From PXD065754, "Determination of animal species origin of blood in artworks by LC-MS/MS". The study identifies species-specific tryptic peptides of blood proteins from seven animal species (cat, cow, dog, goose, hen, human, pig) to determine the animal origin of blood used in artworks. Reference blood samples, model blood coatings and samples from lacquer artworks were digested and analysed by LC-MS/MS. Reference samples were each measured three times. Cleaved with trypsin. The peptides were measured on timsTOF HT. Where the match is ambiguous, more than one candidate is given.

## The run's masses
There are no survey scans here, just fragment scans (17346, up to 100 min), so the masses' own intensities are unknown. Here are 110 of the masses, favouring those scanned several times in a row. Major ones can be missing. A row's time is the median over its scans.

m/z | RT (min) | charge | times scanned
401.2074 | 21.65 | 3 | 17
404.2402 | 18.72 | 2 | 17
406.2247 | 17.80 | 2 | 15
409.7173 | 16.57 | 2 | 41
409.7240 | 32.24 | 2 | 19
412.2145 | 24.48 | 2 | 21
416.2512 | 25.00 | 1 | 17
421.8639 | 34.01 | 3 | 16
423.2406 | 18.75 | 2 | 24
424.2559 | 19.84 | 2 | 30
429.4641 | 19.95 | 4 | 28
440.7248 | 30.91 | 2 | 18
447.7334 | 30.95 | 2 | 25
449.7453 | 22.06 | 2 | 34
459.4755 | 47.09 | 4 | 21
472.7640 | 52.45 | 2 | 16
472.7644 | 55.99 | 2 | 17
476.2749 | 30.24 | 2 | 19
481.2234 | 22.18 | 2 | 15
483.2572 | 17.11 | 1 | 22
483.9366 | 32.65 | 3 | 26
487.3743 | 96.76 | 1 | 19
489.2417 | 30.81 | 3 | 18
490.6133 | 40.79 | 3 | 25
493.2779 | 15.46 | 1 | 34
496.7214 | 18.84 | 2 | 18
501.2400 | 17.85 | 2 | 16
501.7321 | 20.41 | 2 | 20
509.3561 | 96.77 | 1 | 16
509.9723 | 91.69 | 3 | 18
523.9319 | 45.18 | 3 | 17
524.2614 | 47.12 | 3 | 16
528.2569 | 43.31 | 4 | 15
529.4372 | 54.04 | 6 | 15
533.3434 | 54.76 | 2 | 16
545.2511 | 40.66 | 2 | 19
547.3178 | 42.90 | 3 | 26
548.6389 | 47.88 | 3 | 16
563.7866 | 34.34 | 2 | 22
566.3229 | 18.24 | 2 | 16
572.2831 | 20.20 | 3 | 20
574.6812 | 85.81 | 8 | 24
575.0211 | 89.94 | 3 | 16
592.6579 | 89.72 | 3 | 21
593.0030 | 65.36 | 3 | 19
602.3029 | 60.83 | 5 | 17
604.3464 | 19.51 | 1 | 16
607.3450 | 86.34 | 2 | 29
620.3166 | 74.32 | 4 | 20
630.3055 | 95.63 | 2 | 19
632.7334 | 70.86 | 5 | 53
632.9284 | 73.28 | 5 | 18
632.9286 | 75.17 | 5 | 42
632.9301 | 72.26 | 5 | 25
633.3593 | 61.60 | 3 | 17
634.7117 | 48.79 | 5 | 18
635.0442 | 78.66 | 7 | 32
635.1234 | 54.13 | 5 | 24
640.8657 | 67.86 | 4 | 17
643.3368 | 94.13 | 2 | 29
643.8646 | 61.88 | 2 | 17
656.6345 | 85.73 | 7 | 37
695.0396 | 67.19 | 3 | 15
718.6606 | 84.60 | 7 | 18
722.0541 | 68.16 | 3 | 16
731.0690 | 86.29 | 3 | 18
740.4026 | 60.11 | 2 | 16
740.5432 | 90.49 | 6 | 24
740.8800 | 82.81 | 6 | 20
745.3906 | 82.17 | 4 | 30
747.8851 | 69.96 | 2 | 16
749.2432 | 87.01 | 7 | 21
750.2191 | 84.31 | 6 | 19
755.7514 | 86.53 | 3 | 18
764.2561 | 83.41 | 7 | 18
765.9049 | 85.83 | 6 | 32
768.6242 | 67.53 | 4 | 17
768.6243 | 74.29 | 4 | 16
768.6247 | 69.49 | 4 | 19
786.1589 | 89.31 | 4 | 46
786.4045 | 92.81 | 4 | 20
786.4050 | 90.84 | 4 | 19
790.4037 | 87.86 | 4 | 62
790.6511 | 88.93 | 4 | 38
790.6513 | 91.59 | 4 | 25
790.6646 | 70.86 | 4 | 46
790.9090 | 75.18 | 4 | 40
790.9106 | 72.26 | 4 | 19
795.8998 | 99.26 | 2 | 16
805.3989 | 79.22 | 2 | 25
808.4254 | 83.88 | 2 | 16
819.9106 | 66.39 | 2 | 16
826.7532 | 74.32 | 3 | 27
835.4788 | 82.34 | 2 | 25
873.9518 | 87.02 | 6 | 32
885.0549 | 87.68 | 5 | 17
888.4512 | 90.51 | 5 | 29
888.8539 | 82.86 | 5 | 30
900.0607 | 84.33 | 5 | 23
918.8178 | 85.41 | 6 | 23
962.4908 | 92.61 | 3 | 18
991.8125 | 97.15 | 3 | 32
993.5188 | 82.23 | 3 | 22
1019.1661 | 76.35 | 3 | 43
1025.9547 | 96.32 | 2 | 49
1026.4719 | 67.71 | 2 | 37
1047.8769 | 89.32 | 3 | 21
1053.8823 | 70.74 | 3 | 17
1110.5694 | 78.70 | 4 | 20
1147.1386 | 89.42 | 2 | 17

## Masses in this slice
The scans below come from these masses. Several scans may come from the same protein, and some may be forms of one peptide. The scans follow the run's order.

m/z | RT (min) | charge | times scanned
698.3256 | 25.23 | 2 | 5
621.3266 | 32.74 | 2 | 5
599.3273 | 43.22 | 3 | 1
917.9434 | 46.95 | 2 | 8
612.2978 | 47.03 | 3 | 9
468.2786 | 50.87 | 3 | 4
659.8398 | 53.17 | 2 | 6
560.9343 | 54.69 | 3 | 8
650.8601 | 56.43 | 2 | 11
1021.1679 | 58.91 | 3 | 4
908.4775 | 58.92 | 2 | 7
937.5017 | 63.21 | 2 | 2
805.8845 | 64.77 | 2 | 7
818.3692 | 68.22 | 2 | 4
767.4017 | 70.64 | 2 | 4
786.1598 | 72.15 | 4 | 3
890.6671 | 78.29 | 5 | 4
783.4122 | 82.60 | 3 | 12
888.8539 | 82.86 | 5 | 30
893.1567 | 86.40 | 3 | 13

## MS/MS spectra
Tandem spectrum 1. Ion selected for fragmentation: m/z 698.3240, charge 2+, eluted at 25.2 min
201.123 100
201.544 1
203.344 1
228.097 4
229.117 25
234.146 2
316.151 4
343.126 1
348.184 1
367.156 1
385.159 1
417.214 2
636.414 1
Interpreted peaks:
201.123: b2
229.117: int LD
234.146: y2
316.151: b3
348.184: y3
417.214: y4-H2O
Top hit: SLDTDDGTRSNSK
Certainty: good, 90%
Source protein: C2 domain-containing protein (SYT9, A0ABI7ZES2)

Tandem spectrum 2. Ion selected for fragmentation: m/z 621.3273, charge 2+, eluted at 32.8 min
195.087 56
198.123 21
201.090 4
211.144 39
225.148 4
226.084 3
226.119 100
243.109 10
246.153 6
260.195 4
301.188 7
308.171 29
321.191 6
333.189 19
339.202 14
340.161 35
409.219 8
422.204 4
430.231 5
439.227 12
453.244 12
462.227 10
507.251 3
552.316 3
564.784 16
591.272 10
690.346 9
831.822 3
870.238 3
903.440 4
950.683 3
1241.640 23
Interpreted peaks:
211.144: b2
246.153: y2
321.191: b3-H2O
333.189: y3
339.202: b3
340.161: int PQN
439.227: int PQNV
453.244: b4
462.227: y4
507.251: y9-H2O 2+
552.316: b5
564.784: y10 2+
591.272: y5
690.346: y6
903.440: y8
1241.640: precursor
Top hit: LPQNVVEESAR
Certainty: firm, 99%
Source protein: Alpha-2-macroglobulin (A2M, A0ABI7YCN6)

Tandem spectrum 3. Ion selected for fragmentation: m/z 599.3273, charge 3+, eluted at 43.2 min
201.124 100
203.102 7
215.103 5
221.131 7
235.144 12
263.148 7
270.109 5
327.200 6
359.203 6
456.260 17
Interpreted peaks:
201.124: b2
359.203: y3
Top hit: SLSISNLPERSPVGSPR
Certainty: tentative, 50%
Other possibilities: AVGGRAAAAGRGGGLQSPSR [speculative, 5%]
The fragments do not clearly separate these candidates.
Source protein: Centromere protein F (CENPF, A0AAA9SYD6, Bos taurus), if the peptide is right

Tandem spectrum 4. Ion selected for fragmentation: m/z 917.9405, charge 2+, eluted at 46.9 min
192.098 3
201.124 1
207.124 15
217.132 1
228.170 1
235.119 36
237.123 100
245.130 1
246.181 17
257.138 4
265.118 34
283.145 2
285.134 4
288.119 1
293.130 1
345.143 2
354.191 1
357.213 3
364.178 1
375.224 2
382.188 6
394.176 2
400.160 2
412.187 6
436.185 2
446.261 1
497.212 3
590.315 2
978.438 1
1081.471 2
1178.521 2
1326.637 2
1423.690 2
Interpreted peaks:
201.124: int IS
237.123: a2
265.118: b2
345.143: int NTE
394.176: b3-H2O
412.187: b3
590.315: y5
1423.690: y12
Top hit: TYFVNTEM(ox)SRSQISR
Certainty: tentative, 60%
Source protein: Adenylate cyclase type 2 (ADCY2, A0A8C0TQ58, Canis lupus), if the peptide is right

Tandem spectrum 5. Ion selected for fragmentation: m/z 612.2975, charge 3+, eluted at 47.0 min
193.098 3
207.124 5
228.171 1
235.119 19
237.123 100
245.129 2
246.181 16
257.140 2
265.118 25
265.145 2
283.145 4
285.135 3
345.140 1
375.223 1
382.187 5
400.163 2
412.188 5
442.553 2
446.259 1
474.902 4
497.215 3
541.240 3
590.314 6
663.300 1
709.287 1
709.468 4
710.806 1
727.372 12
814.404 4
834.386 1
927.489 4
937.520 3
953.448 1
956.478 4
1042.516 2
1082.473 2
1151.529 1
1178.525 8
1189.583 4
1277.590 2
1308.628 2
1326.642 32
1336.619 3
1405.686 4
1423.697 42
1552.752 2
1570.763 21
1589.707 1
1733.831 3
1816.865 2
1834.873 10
Interpreted peaks:
237.123: a2
265.118: b2
345.140: int NTE
412.188: b3
1405.686: y12-H2O
1423.697: y12
1552.752: y13-H2O
1570.763: y13
1733.831: y14
1834.873: precursor
Top hit: TYFVNTEM(ox)SRSQISR
Certainty: good, 90%
Source protein: Adenylate cyclase type 2 (ADCY2, A0A8C0TQ58, Canis lupus)

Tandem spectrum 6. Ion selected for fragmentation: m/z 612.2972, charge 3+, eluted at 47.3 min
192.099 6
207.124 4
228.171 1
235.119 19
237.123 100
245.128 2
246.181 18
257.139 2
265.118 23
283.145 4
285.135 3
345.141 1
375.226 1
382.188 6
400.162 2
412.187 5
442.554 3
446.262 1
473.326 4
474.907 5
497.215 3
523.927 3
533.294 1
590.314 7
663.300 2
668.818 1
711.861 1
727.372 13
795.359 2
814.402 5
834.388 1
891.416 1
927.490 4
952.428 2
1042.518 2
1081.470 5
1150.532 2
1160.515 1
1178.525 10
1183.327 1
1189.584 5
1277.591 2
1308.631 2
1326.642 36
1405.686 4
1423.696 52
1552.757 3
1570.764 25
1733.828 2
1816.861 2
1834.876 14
Same precursor as scan 5 and at about the same time. Recurring here: that scan's b2, b3, y12, y13 and y14.
Interpreted peaks:
237.123: a2
265.118: b2
345.141: int NTE
412.187: b3
1405.686: y12-H2O
1423.696: y12
1552.757: y13-H2O
1570.764: y13
1733.828: y14
1834.876: precursor
Top hit: TYFVNTEM(ox)SRSQISR
Certainty: good, 90%
Source protein: Adenylate cyclase type 2 (ADCY2, A0A8C0TQ58, Canis lupus)

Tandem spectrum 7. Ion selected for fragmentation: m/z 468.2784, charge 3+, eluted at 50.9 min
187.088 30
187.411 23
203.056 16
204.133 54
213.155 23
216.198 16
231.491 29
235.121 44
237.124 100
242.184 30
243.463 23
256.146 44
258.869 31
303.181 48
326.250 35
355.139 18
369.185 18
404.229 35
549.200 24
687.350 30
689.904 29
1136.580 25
Interpreted peaks:
242.184: b2
303.181: y2
404.229: y3
687.350: y5
Top hit: KLLVVYPWTQR
Certainty: tentative, 60%
Source protein: Globin domain-containing protein (LOC100515788, A0A8D0YQA8, Sus scrofa), if the peptide is right

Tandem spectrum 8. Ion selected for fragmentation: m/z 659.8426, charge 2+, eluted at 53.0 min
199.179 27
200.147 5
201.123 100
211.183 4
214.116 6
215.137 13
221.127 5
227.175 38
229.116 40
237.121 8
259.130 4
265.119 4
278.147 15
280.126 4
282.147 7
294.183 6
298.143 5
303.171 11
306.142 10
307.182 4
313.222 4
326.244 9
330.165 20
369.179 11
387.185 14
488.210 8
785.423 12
Interpreted peaks:
201.123: a2
229.116: b2
306.142: int TGF
330.165: b3
369.179: b4-H2O
387.185: b4
785.423: y7
Top hit: DLTGFPASLNQR
Certainty: good, 90%
Source protein: Alpha-2-macroglobulin (A2M, A0ABI7YCN6)

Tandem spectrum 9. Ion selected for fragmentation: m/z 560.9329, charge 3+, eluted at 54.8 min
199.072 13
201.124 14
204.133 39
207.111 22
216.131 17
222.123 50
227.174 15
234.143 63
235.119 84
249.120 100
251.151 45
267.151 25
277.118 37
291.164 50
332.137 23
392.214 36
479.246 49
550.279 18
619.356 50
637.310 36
Interpreted peaks:
216.131: y2-H2O
234.143: y2
235.119: b2
249.120: int FE-CO
277.118: int FE
291.164: y3
332.137: b3-H2O
392.214: y4
479.246: y5
550.279: y6
637.310: y7
Top hit: HPDLASFFESASTGSK
Certainty: good, 90%
Source protein: Fibrinogen alpha chain (FGA, A0ABI7Z0H7)

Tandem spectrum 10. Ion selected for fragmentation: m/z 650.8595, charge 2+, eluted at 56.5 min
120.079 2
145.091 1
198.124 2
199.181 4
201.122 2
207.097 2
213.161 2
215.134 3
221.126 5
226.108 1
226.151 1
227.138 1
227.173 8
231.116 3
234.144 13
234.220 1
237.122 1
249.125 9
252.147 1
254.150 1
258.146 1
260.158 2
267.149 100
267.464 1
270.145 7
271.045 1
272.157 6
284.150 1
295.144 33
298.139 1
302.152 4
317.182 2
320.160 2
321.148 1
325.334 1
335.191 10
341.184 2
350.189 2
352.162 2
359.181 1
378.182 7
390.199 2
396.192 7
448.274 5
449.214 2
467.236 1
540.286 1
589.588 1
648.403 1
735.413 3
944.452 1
Interpreted peaks:
120.079: immonium F
201.122: int TV
213.161: int VL
221.126: int FT-CO
234.144: y2
249.125: int FT
258.146: int AVS
267.149: a2
295.144: b2
302.152: int FTA-H2O
317.182: y3-H2O
320.160: int FTA
335.191: y3
378.182: b3-H2O
396.192: b3
448.274: y4
449.214: b4-H2O
467.236: b4
648.403: y6
735.413: y7
Top hit: FFTAVSTVLTSK
Certainty: firm, 99%
Source protein: Globin domain-containing protein (A0A8C0S7S7, Canis lupus)

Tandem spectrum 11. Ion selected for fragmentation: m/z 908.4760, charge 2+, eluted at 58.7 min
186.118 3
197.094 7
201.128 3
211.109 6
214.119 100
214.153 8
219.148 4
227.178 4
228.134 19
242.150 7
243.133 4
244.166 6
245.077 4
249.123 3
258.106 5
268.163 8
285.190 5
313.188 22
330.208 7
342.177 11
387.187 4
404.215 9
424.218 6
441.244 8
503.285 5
Interpreted peaks:
197.094: b2-NH3
214.119: b2
228.134: int VQ
242.150: int QL
245.077: int DE
285.190: a3
313.188: b3
342.177: int NVQ
387.187: y3-NH3
404.215: y3
424.218: b4-NH3
441.244: b4
503.285: y4
Top hit: VNVQLDESPAFLVQEK
Certainty: good, 90%
Source protein: Alpha-2-macroglobulin (A2M, A0ABI7YCN6)

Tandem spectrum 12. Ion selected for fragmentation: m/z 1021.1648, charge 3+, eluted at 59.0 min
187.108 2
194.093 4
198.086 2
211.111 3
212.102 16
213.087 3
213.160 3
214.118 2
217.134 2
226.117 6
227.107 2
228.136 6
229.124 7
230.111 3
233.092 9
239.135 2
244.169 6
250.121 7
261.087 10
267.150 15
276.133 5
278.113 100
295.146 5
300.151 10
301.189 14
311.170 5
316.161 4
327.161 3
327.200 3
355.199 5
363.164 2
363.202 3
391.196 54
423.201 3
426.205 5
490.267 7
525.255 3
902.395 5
Interpreted peaks:
212.102: int QT-H2O
213.160: int IV
226.117: int PQ
228.136: int NI
230.111: int QT
244.169: y2
250.121: a2
261.087: b2-NH3
278.113: b2
301.189: y3
355.199: int PEK
363.202: a3
391.196: b3
490.267: b4
902.395: y8
Top hit: YNIVPEKEESPFALDVQTVPQTC(cam)DGPK
Certainty: tentative, 60%
Source protein: Alpha-2-macroglobulin (A2M, A0ABI7YCN6), if the peptide is right

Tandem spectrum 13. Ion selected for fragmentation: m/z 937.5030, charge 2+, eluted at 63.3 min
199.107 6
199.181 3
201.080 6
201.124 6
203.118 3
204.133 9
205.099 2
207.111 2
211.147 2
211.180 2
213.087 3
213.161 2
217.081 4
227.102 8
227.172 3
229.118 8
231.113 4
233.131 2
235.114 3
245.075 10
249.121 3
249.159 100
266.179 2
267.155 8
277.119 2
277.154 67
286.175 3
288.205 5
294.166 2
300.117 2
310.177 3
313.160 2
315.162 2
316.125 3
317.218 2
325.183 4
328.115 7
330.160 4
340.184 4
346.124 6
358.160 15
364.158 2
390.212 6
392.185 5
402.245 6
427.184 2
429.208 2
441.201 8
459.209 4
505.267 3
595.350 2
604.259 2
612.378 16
Interpreted peaks:
201.124: int TV
217.081: int DE-CO
229.118: int ID
245.075: int DE
249.159: a2
277.154: b2
288.205: y2
316.125: int NSN
328.115: int DET-H2O
346.124: int DET
358.160: int IDE
402.245: y3
429.208: int NSNI
459.209: int IDET
505.267: b4
595.350: y5-NH3
612.378: y5
Top hit: LYIDETVNSNIPINLR
Certainty: speculative, 35%
Source protein: Fibrinogen beta chain (FGB, A0ABI7Z0Z5), if the peptide is right

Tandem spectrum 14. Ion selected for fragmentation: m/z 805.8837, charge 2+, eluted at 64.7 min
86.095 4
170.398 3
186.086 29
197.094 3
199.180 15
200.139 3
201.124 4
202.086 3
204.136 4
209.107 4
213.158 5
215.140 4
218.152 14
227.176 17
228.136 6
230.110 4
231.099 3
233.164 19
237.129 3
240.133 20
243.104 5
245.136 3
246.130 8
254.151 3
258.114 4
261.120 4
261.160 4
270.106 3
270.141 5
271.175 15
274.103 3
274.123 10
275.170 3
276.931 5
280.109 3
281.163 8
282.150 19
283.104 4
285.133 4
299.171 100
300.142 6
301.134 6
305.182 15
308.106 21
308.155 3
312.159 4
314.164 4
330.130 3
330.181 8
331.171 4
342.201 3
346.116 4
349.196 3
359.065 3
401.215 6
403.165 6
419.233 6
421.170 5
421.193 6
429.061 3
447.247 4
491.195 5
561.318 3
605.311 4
Interpreted peaks:
86.095: immonium L/I
186.086: b2
200.139: y2-H2O
201.124: y2-NH3
218.152: y2
233.164: int LF-CO
246.130: int C(cam)L-CO
261.160: int LF
271.175: a3
274.123: int C(cam)L
281.163: b3-H2O
282.150: b3-NH3
299.171: b3
301.134: int WN
305.182: y3
308.106: int FC(cam)
401.215: y4-H2O
403.165: int C(cam)LE
419.233: y4
421.193: int LFC(cam)
605.311: y5
Top hit: NALFC(cam)LESAWNSAK
Certainty: good, 90%
Source protein: Alpha-2-macroglobulin (A2M, A0ABI7YCN6)

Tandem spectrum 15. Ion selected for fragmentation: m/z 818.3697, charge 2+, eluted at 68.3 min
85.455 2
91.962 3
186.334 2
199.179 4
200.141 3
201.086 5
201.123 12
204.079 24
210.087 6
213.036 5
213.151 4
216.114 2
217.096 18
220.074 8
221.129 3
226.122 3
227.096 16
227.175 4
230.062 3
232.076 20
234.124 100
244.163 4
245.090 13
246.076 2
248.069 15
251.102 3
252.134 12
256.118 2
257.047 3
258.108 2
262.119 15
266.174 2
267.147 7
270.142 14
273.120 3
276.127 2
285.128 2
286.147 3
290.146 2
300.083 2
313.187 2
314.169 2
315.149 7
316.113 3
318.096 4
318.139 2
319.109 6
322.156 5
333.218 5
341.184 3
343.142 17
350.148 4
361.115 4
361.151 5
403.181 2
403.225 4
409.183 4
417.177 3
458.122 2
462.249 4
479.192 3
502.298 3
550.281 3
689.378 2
Interpreted peaks:
234.124: a2
245.090: b2-NH3
262.119: b2
333.218: y3
409.183: b3
462.249: y4
479.192: int YWE
Top hit: NFFDDSVYWEVSK
Certainty: good, 90%
Source protein: Ammonium transporter Rh type A (RHAG, A0ABI7YJT5)

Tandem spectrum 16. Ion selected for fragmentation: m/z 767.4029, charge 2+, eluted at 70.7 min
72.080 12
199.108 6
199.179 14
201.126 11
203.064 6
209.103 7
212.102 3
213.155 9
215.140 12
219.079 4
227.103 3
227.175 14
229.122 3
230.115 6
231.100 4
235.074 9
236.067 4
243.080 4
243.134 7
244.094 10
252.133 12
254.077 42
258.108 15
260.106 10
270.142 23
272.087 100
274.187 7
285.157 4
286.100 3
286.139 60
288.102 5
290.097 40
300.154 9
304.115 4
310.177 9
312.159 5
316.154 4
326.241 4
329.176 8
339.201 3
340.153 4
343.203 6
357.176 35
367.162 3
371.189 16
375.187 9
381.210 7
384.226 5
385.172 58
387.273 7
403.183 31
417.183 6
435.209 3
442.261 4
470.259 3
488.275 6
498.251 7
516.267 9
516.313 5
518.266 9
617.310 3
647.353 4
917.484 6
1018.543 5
Interpreted peaks:
72.080: immonium V
203.064: b2
272.087: b3-H2O
274.187: y2
290.097: b3
375.187: a4
385.172: b4-H2O
387.273: y3
403.183: b4
488.275: a5
498.251: b5-H2O
516.267: b5
516.313: y4
617.310: b6
647.353: y5
917.484: y8
1018.543: y9
Top hit: DSSLLTGNVMELVR
Certainty: firm, 99%
Source protein: Fibrinogen alpha chain (FGA, A0ABI7Z0H7)

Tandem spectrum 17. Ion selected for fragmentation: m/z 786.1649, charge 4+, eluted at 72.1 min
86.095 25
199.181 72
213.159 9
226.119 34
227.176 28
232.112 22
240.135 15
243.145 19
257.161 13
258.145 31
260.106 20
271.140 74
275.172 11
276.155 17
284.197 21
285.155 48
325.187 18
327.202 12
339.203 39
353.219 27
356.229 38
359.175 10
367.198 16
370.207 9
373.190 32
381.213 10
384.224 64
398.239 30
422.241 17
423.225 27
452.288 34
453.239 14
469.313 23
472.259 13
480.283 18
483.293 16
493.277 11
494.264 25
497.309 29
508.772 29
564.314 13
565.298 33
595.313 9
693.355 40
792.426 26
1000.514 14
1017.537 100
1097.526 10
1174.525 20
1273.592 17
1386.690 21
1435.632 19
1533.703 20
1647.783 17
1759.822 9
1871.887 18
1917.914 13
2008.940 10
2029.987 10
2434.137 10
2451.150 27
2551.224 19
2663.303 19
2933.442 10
Interpreted peaks: no ion series assigned
Top hit: no reliable match

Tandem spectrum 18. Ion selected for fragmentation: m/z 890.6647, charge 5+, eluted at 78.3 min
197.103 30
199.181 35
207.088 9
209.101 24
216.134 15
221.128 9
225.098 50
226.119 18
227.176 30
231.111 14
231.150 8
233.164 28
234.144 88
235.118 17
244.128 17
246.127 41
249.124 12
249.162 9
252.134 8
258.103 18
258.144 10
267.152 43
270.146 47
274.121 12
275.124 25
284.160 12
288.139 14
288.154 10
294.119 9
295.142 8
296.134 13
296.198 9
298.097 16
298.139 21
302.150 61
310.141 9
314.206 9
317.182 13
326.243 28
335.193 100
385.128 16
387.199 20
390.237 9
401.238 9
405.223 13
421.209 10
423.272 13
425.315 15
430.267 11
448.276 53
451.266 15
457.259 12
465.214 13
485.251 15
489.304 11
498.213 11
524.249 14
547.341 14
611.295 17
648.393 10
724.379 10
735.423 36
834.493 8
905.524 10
Compared with scan 10, the neutral mass is about 3148.58 Da heavier. The peaks in common include that scan's y2, y3, y4, y6 and y7.
Interpreted peaks:
199.181: a2
216.134: y2-H2O
227.176: b2
234.144: y2
252.134: int TPA-H2O
258.144: int AVS
270.146: int TPA
288.154: int VST
296.134: int HAS
296.198: b3-H2O
314.206: b3
317.182: y3-H2O
326.243: int LLV
335.193: y3
385.128: int SHC(cam)
401.238: int STVL
405.223: int PAVH
423.272: a4
430.267: y4-H2O
448.276: y4
451.266: b4
498.213: int LSHC(cam)
547.341: y5
611.295: b5
648.393: y6
724.379: b6
735.423: y7
834.493: y8
905.524: y9
Top hit: LLSHC(cam)LLVTLAC(cam)HHPTEFTPAVHASLDKFFTAVSTVLTSK
Certainty: good, 90%
Source protein: Globin domain-containing protein (A0A8C0S7S7, Canis lupus)

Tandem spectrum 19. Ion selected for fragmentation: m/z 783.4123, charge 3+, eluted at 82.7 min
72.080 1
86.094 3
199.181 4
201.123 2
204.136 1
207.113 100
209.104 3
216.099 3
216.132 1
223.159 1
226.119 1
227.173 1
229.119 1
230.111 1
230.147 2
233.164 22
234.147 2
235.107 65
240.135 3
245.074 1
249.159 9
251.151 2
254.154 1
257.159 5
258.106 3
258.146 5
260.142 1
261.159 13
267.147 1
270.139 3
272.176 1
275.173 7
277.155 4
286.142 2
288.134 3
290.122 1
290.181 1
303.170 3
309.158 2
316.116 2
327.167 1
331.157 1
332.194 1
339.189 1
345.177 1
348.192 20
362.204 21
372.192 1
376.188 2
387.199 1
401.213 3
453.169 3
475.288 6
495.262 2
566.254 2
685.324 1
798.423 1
Interpreted peaks:
201.123: int LS
207.113: a2
209.104: int AH
216.099: int SQ
229.119: int ID
233.164: int IF-CO
235.107: b2
249.159: int YI-CO
251.151: int HI
257.159: y2-H2O
258.146: y2-NH3
260.142: int TW-CO
261.159: int IF
275.173: y2
277.155: int YI
288.134: int TW
316.116: int DEA
345.177: y3-NH3
348.192: b3
362.204: y3
376.188: int FID
475.288: y4
495.262: b4
Top hit: AYIFIDEAHITQALTWLSQK
Certainty: good, 90%
Source protein: Alpha-2-macroglobulin (A2M, A0ABI7YCN6)

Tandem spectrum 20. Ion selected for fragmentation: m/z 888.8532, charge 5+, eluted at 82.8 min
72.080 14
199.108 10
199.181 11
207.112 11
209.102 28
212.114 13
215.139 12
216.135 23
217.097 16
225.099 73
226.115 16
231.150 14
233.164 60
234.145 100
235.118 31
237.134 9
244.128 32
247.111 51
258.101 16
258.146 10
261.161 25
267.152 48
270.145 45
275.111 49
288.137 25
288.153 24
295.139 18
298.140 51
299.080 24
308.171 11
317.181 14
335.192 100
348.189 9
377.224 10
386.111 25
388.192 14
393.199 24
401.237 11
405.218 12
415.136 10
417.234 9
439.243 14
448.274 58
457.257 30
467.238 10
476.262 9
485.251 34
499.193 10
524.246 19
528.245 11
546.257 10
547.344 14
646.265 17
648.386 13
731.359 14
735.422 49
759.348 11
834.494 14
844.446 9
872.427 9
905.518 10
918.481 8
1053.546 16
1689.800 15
Interpreted peaks:
72.080: immonium V
216.135: y2-H2O
233.164: a2
234.145: y2
258.146: int SAV
261.161: b2
270.145: int TPA
288.153: int VST
298.140: int PAE
308.171: int AVH
317.181: y3-H2O
335.192: y3
348.189: b3
401.237: int STVL
448.274: y4
457.257: a4
467.238: b4-H2O
476.262: int PAVHA
485.251: b4
546.257: int PAEFT
547.344: y5
648.386: y6
735.422: y7
834.494: y8
905.518: y9
1053.546: b9-H2O
Top hit: FLSHC(cam)LLVTLAC(cam)HHPAEFTPAVHASLDKFFSAVSTVLTSK isolated at M+1
Certainty: good, 90%
Source protein: Hemoglobin subunit alpha (HBA, P07405) (or a close relative)

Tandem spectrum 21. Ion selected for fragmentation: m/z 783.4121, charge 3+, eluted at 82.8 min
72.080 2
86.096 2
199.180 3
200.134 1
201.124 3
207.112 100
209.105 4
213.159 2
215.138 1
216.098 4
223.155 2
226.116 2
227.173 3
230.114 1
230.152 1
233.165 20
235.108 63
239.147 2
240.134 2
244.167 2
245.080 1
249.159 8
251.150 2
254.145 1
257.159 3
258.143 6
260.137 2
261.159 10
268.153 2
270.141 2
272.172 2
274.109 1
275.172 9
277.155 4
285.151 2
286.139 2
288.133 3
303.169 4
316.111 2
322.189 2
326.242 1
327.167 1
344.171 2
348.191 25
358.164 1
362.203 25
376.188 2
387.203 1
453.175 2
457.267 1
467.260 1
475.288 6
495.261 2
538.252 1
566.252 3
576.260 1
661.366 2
Same precursor as scan 19 and at about the same time. Recurring here: scan 19's b2, b3, b4, y2, y3 and y4.
Interpreted peaks:
86.096: immonium L/I
201.124: int LS
207.112: a2
209.105: int AH
215.138: int IT
216.098: int SQ
223.155: int HI-CO
230.114: int TQ
233.165: int IF-CO
235.108: b2
249.159: int YI-CO
251.150: int HI
257.159: y2-H2O
258.143: y2-NH3
261.159: int IF
275.172: y2
277.155: int YI
288.133: int TW
322.189: int AHI
348.191: b3
358.164: int IDE
362.203: y3
376.188: int FID
387.203: int WLS
453.175: int DEAH
475.288: y4
495.261: b4
661.366: y5
Top hit: AYIFIDEAHITQALTWLSQK
Certainty: good, 90%
Source protein: Alpha-2-macroglobulin (A2M, A0ABI7YCN6)

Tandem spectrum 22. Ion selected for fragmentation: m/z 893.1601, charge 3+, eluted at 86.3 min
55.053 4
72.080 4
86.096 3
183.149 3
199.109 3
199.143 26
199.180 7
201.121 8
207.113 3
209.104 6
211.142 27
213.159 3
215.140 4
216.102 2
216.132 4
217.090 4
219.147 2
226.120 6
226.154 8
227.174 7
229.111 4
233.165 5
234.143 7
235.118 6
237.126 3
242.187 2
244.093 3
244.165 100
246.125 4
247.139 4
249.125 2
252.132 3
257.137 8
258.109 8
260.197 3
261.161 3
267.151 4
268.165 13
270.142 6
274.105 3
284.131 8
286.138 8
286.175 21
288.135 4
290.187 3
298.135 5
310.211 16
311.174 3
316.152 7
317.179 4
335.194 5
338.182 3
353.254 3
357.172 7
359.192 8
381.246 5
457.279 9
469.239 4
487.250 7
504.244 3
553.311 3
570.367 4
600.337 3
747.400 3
Interpreted peaks:
72.080: immonium V
86.096: immonium L/I
183.149: int PL-CO
199.143: b2
199.180: int LI-CO
201.121: int SL
211.142: int PL
213.159: int LV
226.154: y2-H2O
227.174: int LI
233.165: int FI-CO
235.118: int HP
244.093: int QD
244.165: y2
261.161: int FI
268.165: b3-H2O
286.138: int LDG
286.175: b3
310.211: int PLV
359.192: y3
381.246: b4-H2O
457.279: int PLVF
469.239: y4-H2O
487.250: y4
504.244: int FIQD
570.367: int PLVFI
600.337: y5
747.400: y6
Top hit: VVSLDGNFHPLSELIPLVFIQDPK
Certainty: good, 90%
Source protein: Alpha-2-macroglobulin (A2M, A0ABI7YCN6)

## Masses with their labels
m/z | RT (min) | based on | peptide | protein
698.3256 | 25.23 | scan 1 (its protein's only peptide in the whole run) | SLDTDDGTRSNSK | SYT9 (rests on one peptide)
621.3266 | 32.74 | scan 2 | LPQNVVEESAR | A2M
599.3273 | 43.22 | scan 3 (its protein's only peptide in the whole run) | SLSISNLPERSPVGSPR (only a guess) | CENPF, if the peptide is right (rests on one peptide)
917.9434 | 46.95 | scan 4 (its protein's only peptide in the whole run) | TYFVNTEM(ox)SRSQISR (uncertain) | ADCY2, if the peptide is right (rests on one peptide)
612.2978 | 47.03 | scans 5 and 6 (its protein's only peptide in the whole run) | TYFVNTEM(ox)SRSQISR | ADCY2 (rests on one peptide)
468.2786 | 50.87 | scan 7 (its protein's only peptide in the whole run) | KLLVVYPWTQR (uncertain) | Globin domain-containing protein (A0A8D0YQA8), if the peptide is right (rests on one peptide)
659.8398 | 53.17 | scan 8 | DLTGFPASLNQR | A2M
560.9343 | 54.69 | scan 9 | HPDLASFFESASTGSK | FGA
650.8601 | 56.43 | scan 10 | FFTAVSTVLTSK | Globin domain-containing protein (A0A8C0S7S7)
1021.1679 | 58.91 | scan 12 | YNIVPEKEESPFALDVQTVPQTC(cam)DGPK (uncertain) | A2M, if the peptide is right
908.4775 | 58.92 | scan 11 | VNVQLDESPAFLVQEK | A2M
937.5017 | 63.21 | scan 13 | LYIDETVNSNIPINLR (only a guess) | FGB, if the peptide is right
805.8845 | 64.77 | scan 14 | NALFC(cam)LESAWNSAK | A2M
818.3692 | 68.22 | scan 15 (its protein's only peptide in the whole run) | NFFDDSVYWEVSK | RHAG (rests on one peptide)
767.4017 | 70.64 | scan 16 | DSSLLTGNVMELVR | FGA
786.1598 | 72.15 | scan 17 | unknown | -
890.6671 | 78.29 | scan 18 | LLSHC(cam)LLVTLAC(cam)HHPTEFTPAVHASLDKFFTAVSTVLTSK | Globin domain-containing protein (A0A8C0S7S7)
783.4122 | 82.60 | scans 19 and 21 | AYIFIDEAHITQALTWLSQK | A2M
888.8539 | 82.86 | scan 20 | FLSHC(cam)LLVTLAC(cam)HHPAEFTPAVHASLDKFFSAVSTVLTSK isolated at M+1 | HBA (or a close relative)
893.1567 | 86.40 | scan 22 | VVSLDGNFHPLSELIPLVFIQDPK | A2M

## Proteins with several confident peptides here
- Scans 2, 8, 11, 14, 19, 21 and 22: 6 peptides of Alpha-2-macroglobulin (A2M, A0ABI7YCN6). These scans cover residues 137-160, 615-626, 816-831, 925-935, 1044-1063 and 1113-1126 of its 1464 residues. Scan 12 may belong here too.
- Scans 9 and 16: 2 peptides of Fibrinogen alpha chain (FGA, A0ABI7Z0H7). These scans cover residues 101-114 and 552-567 of its 901 residues.
- Scans 10 and 18: 2 peptides of Globin domain-containing protein (A0A8C0S7S7, Canis lupus). These scans cover residues 189-228 of its 230 residues.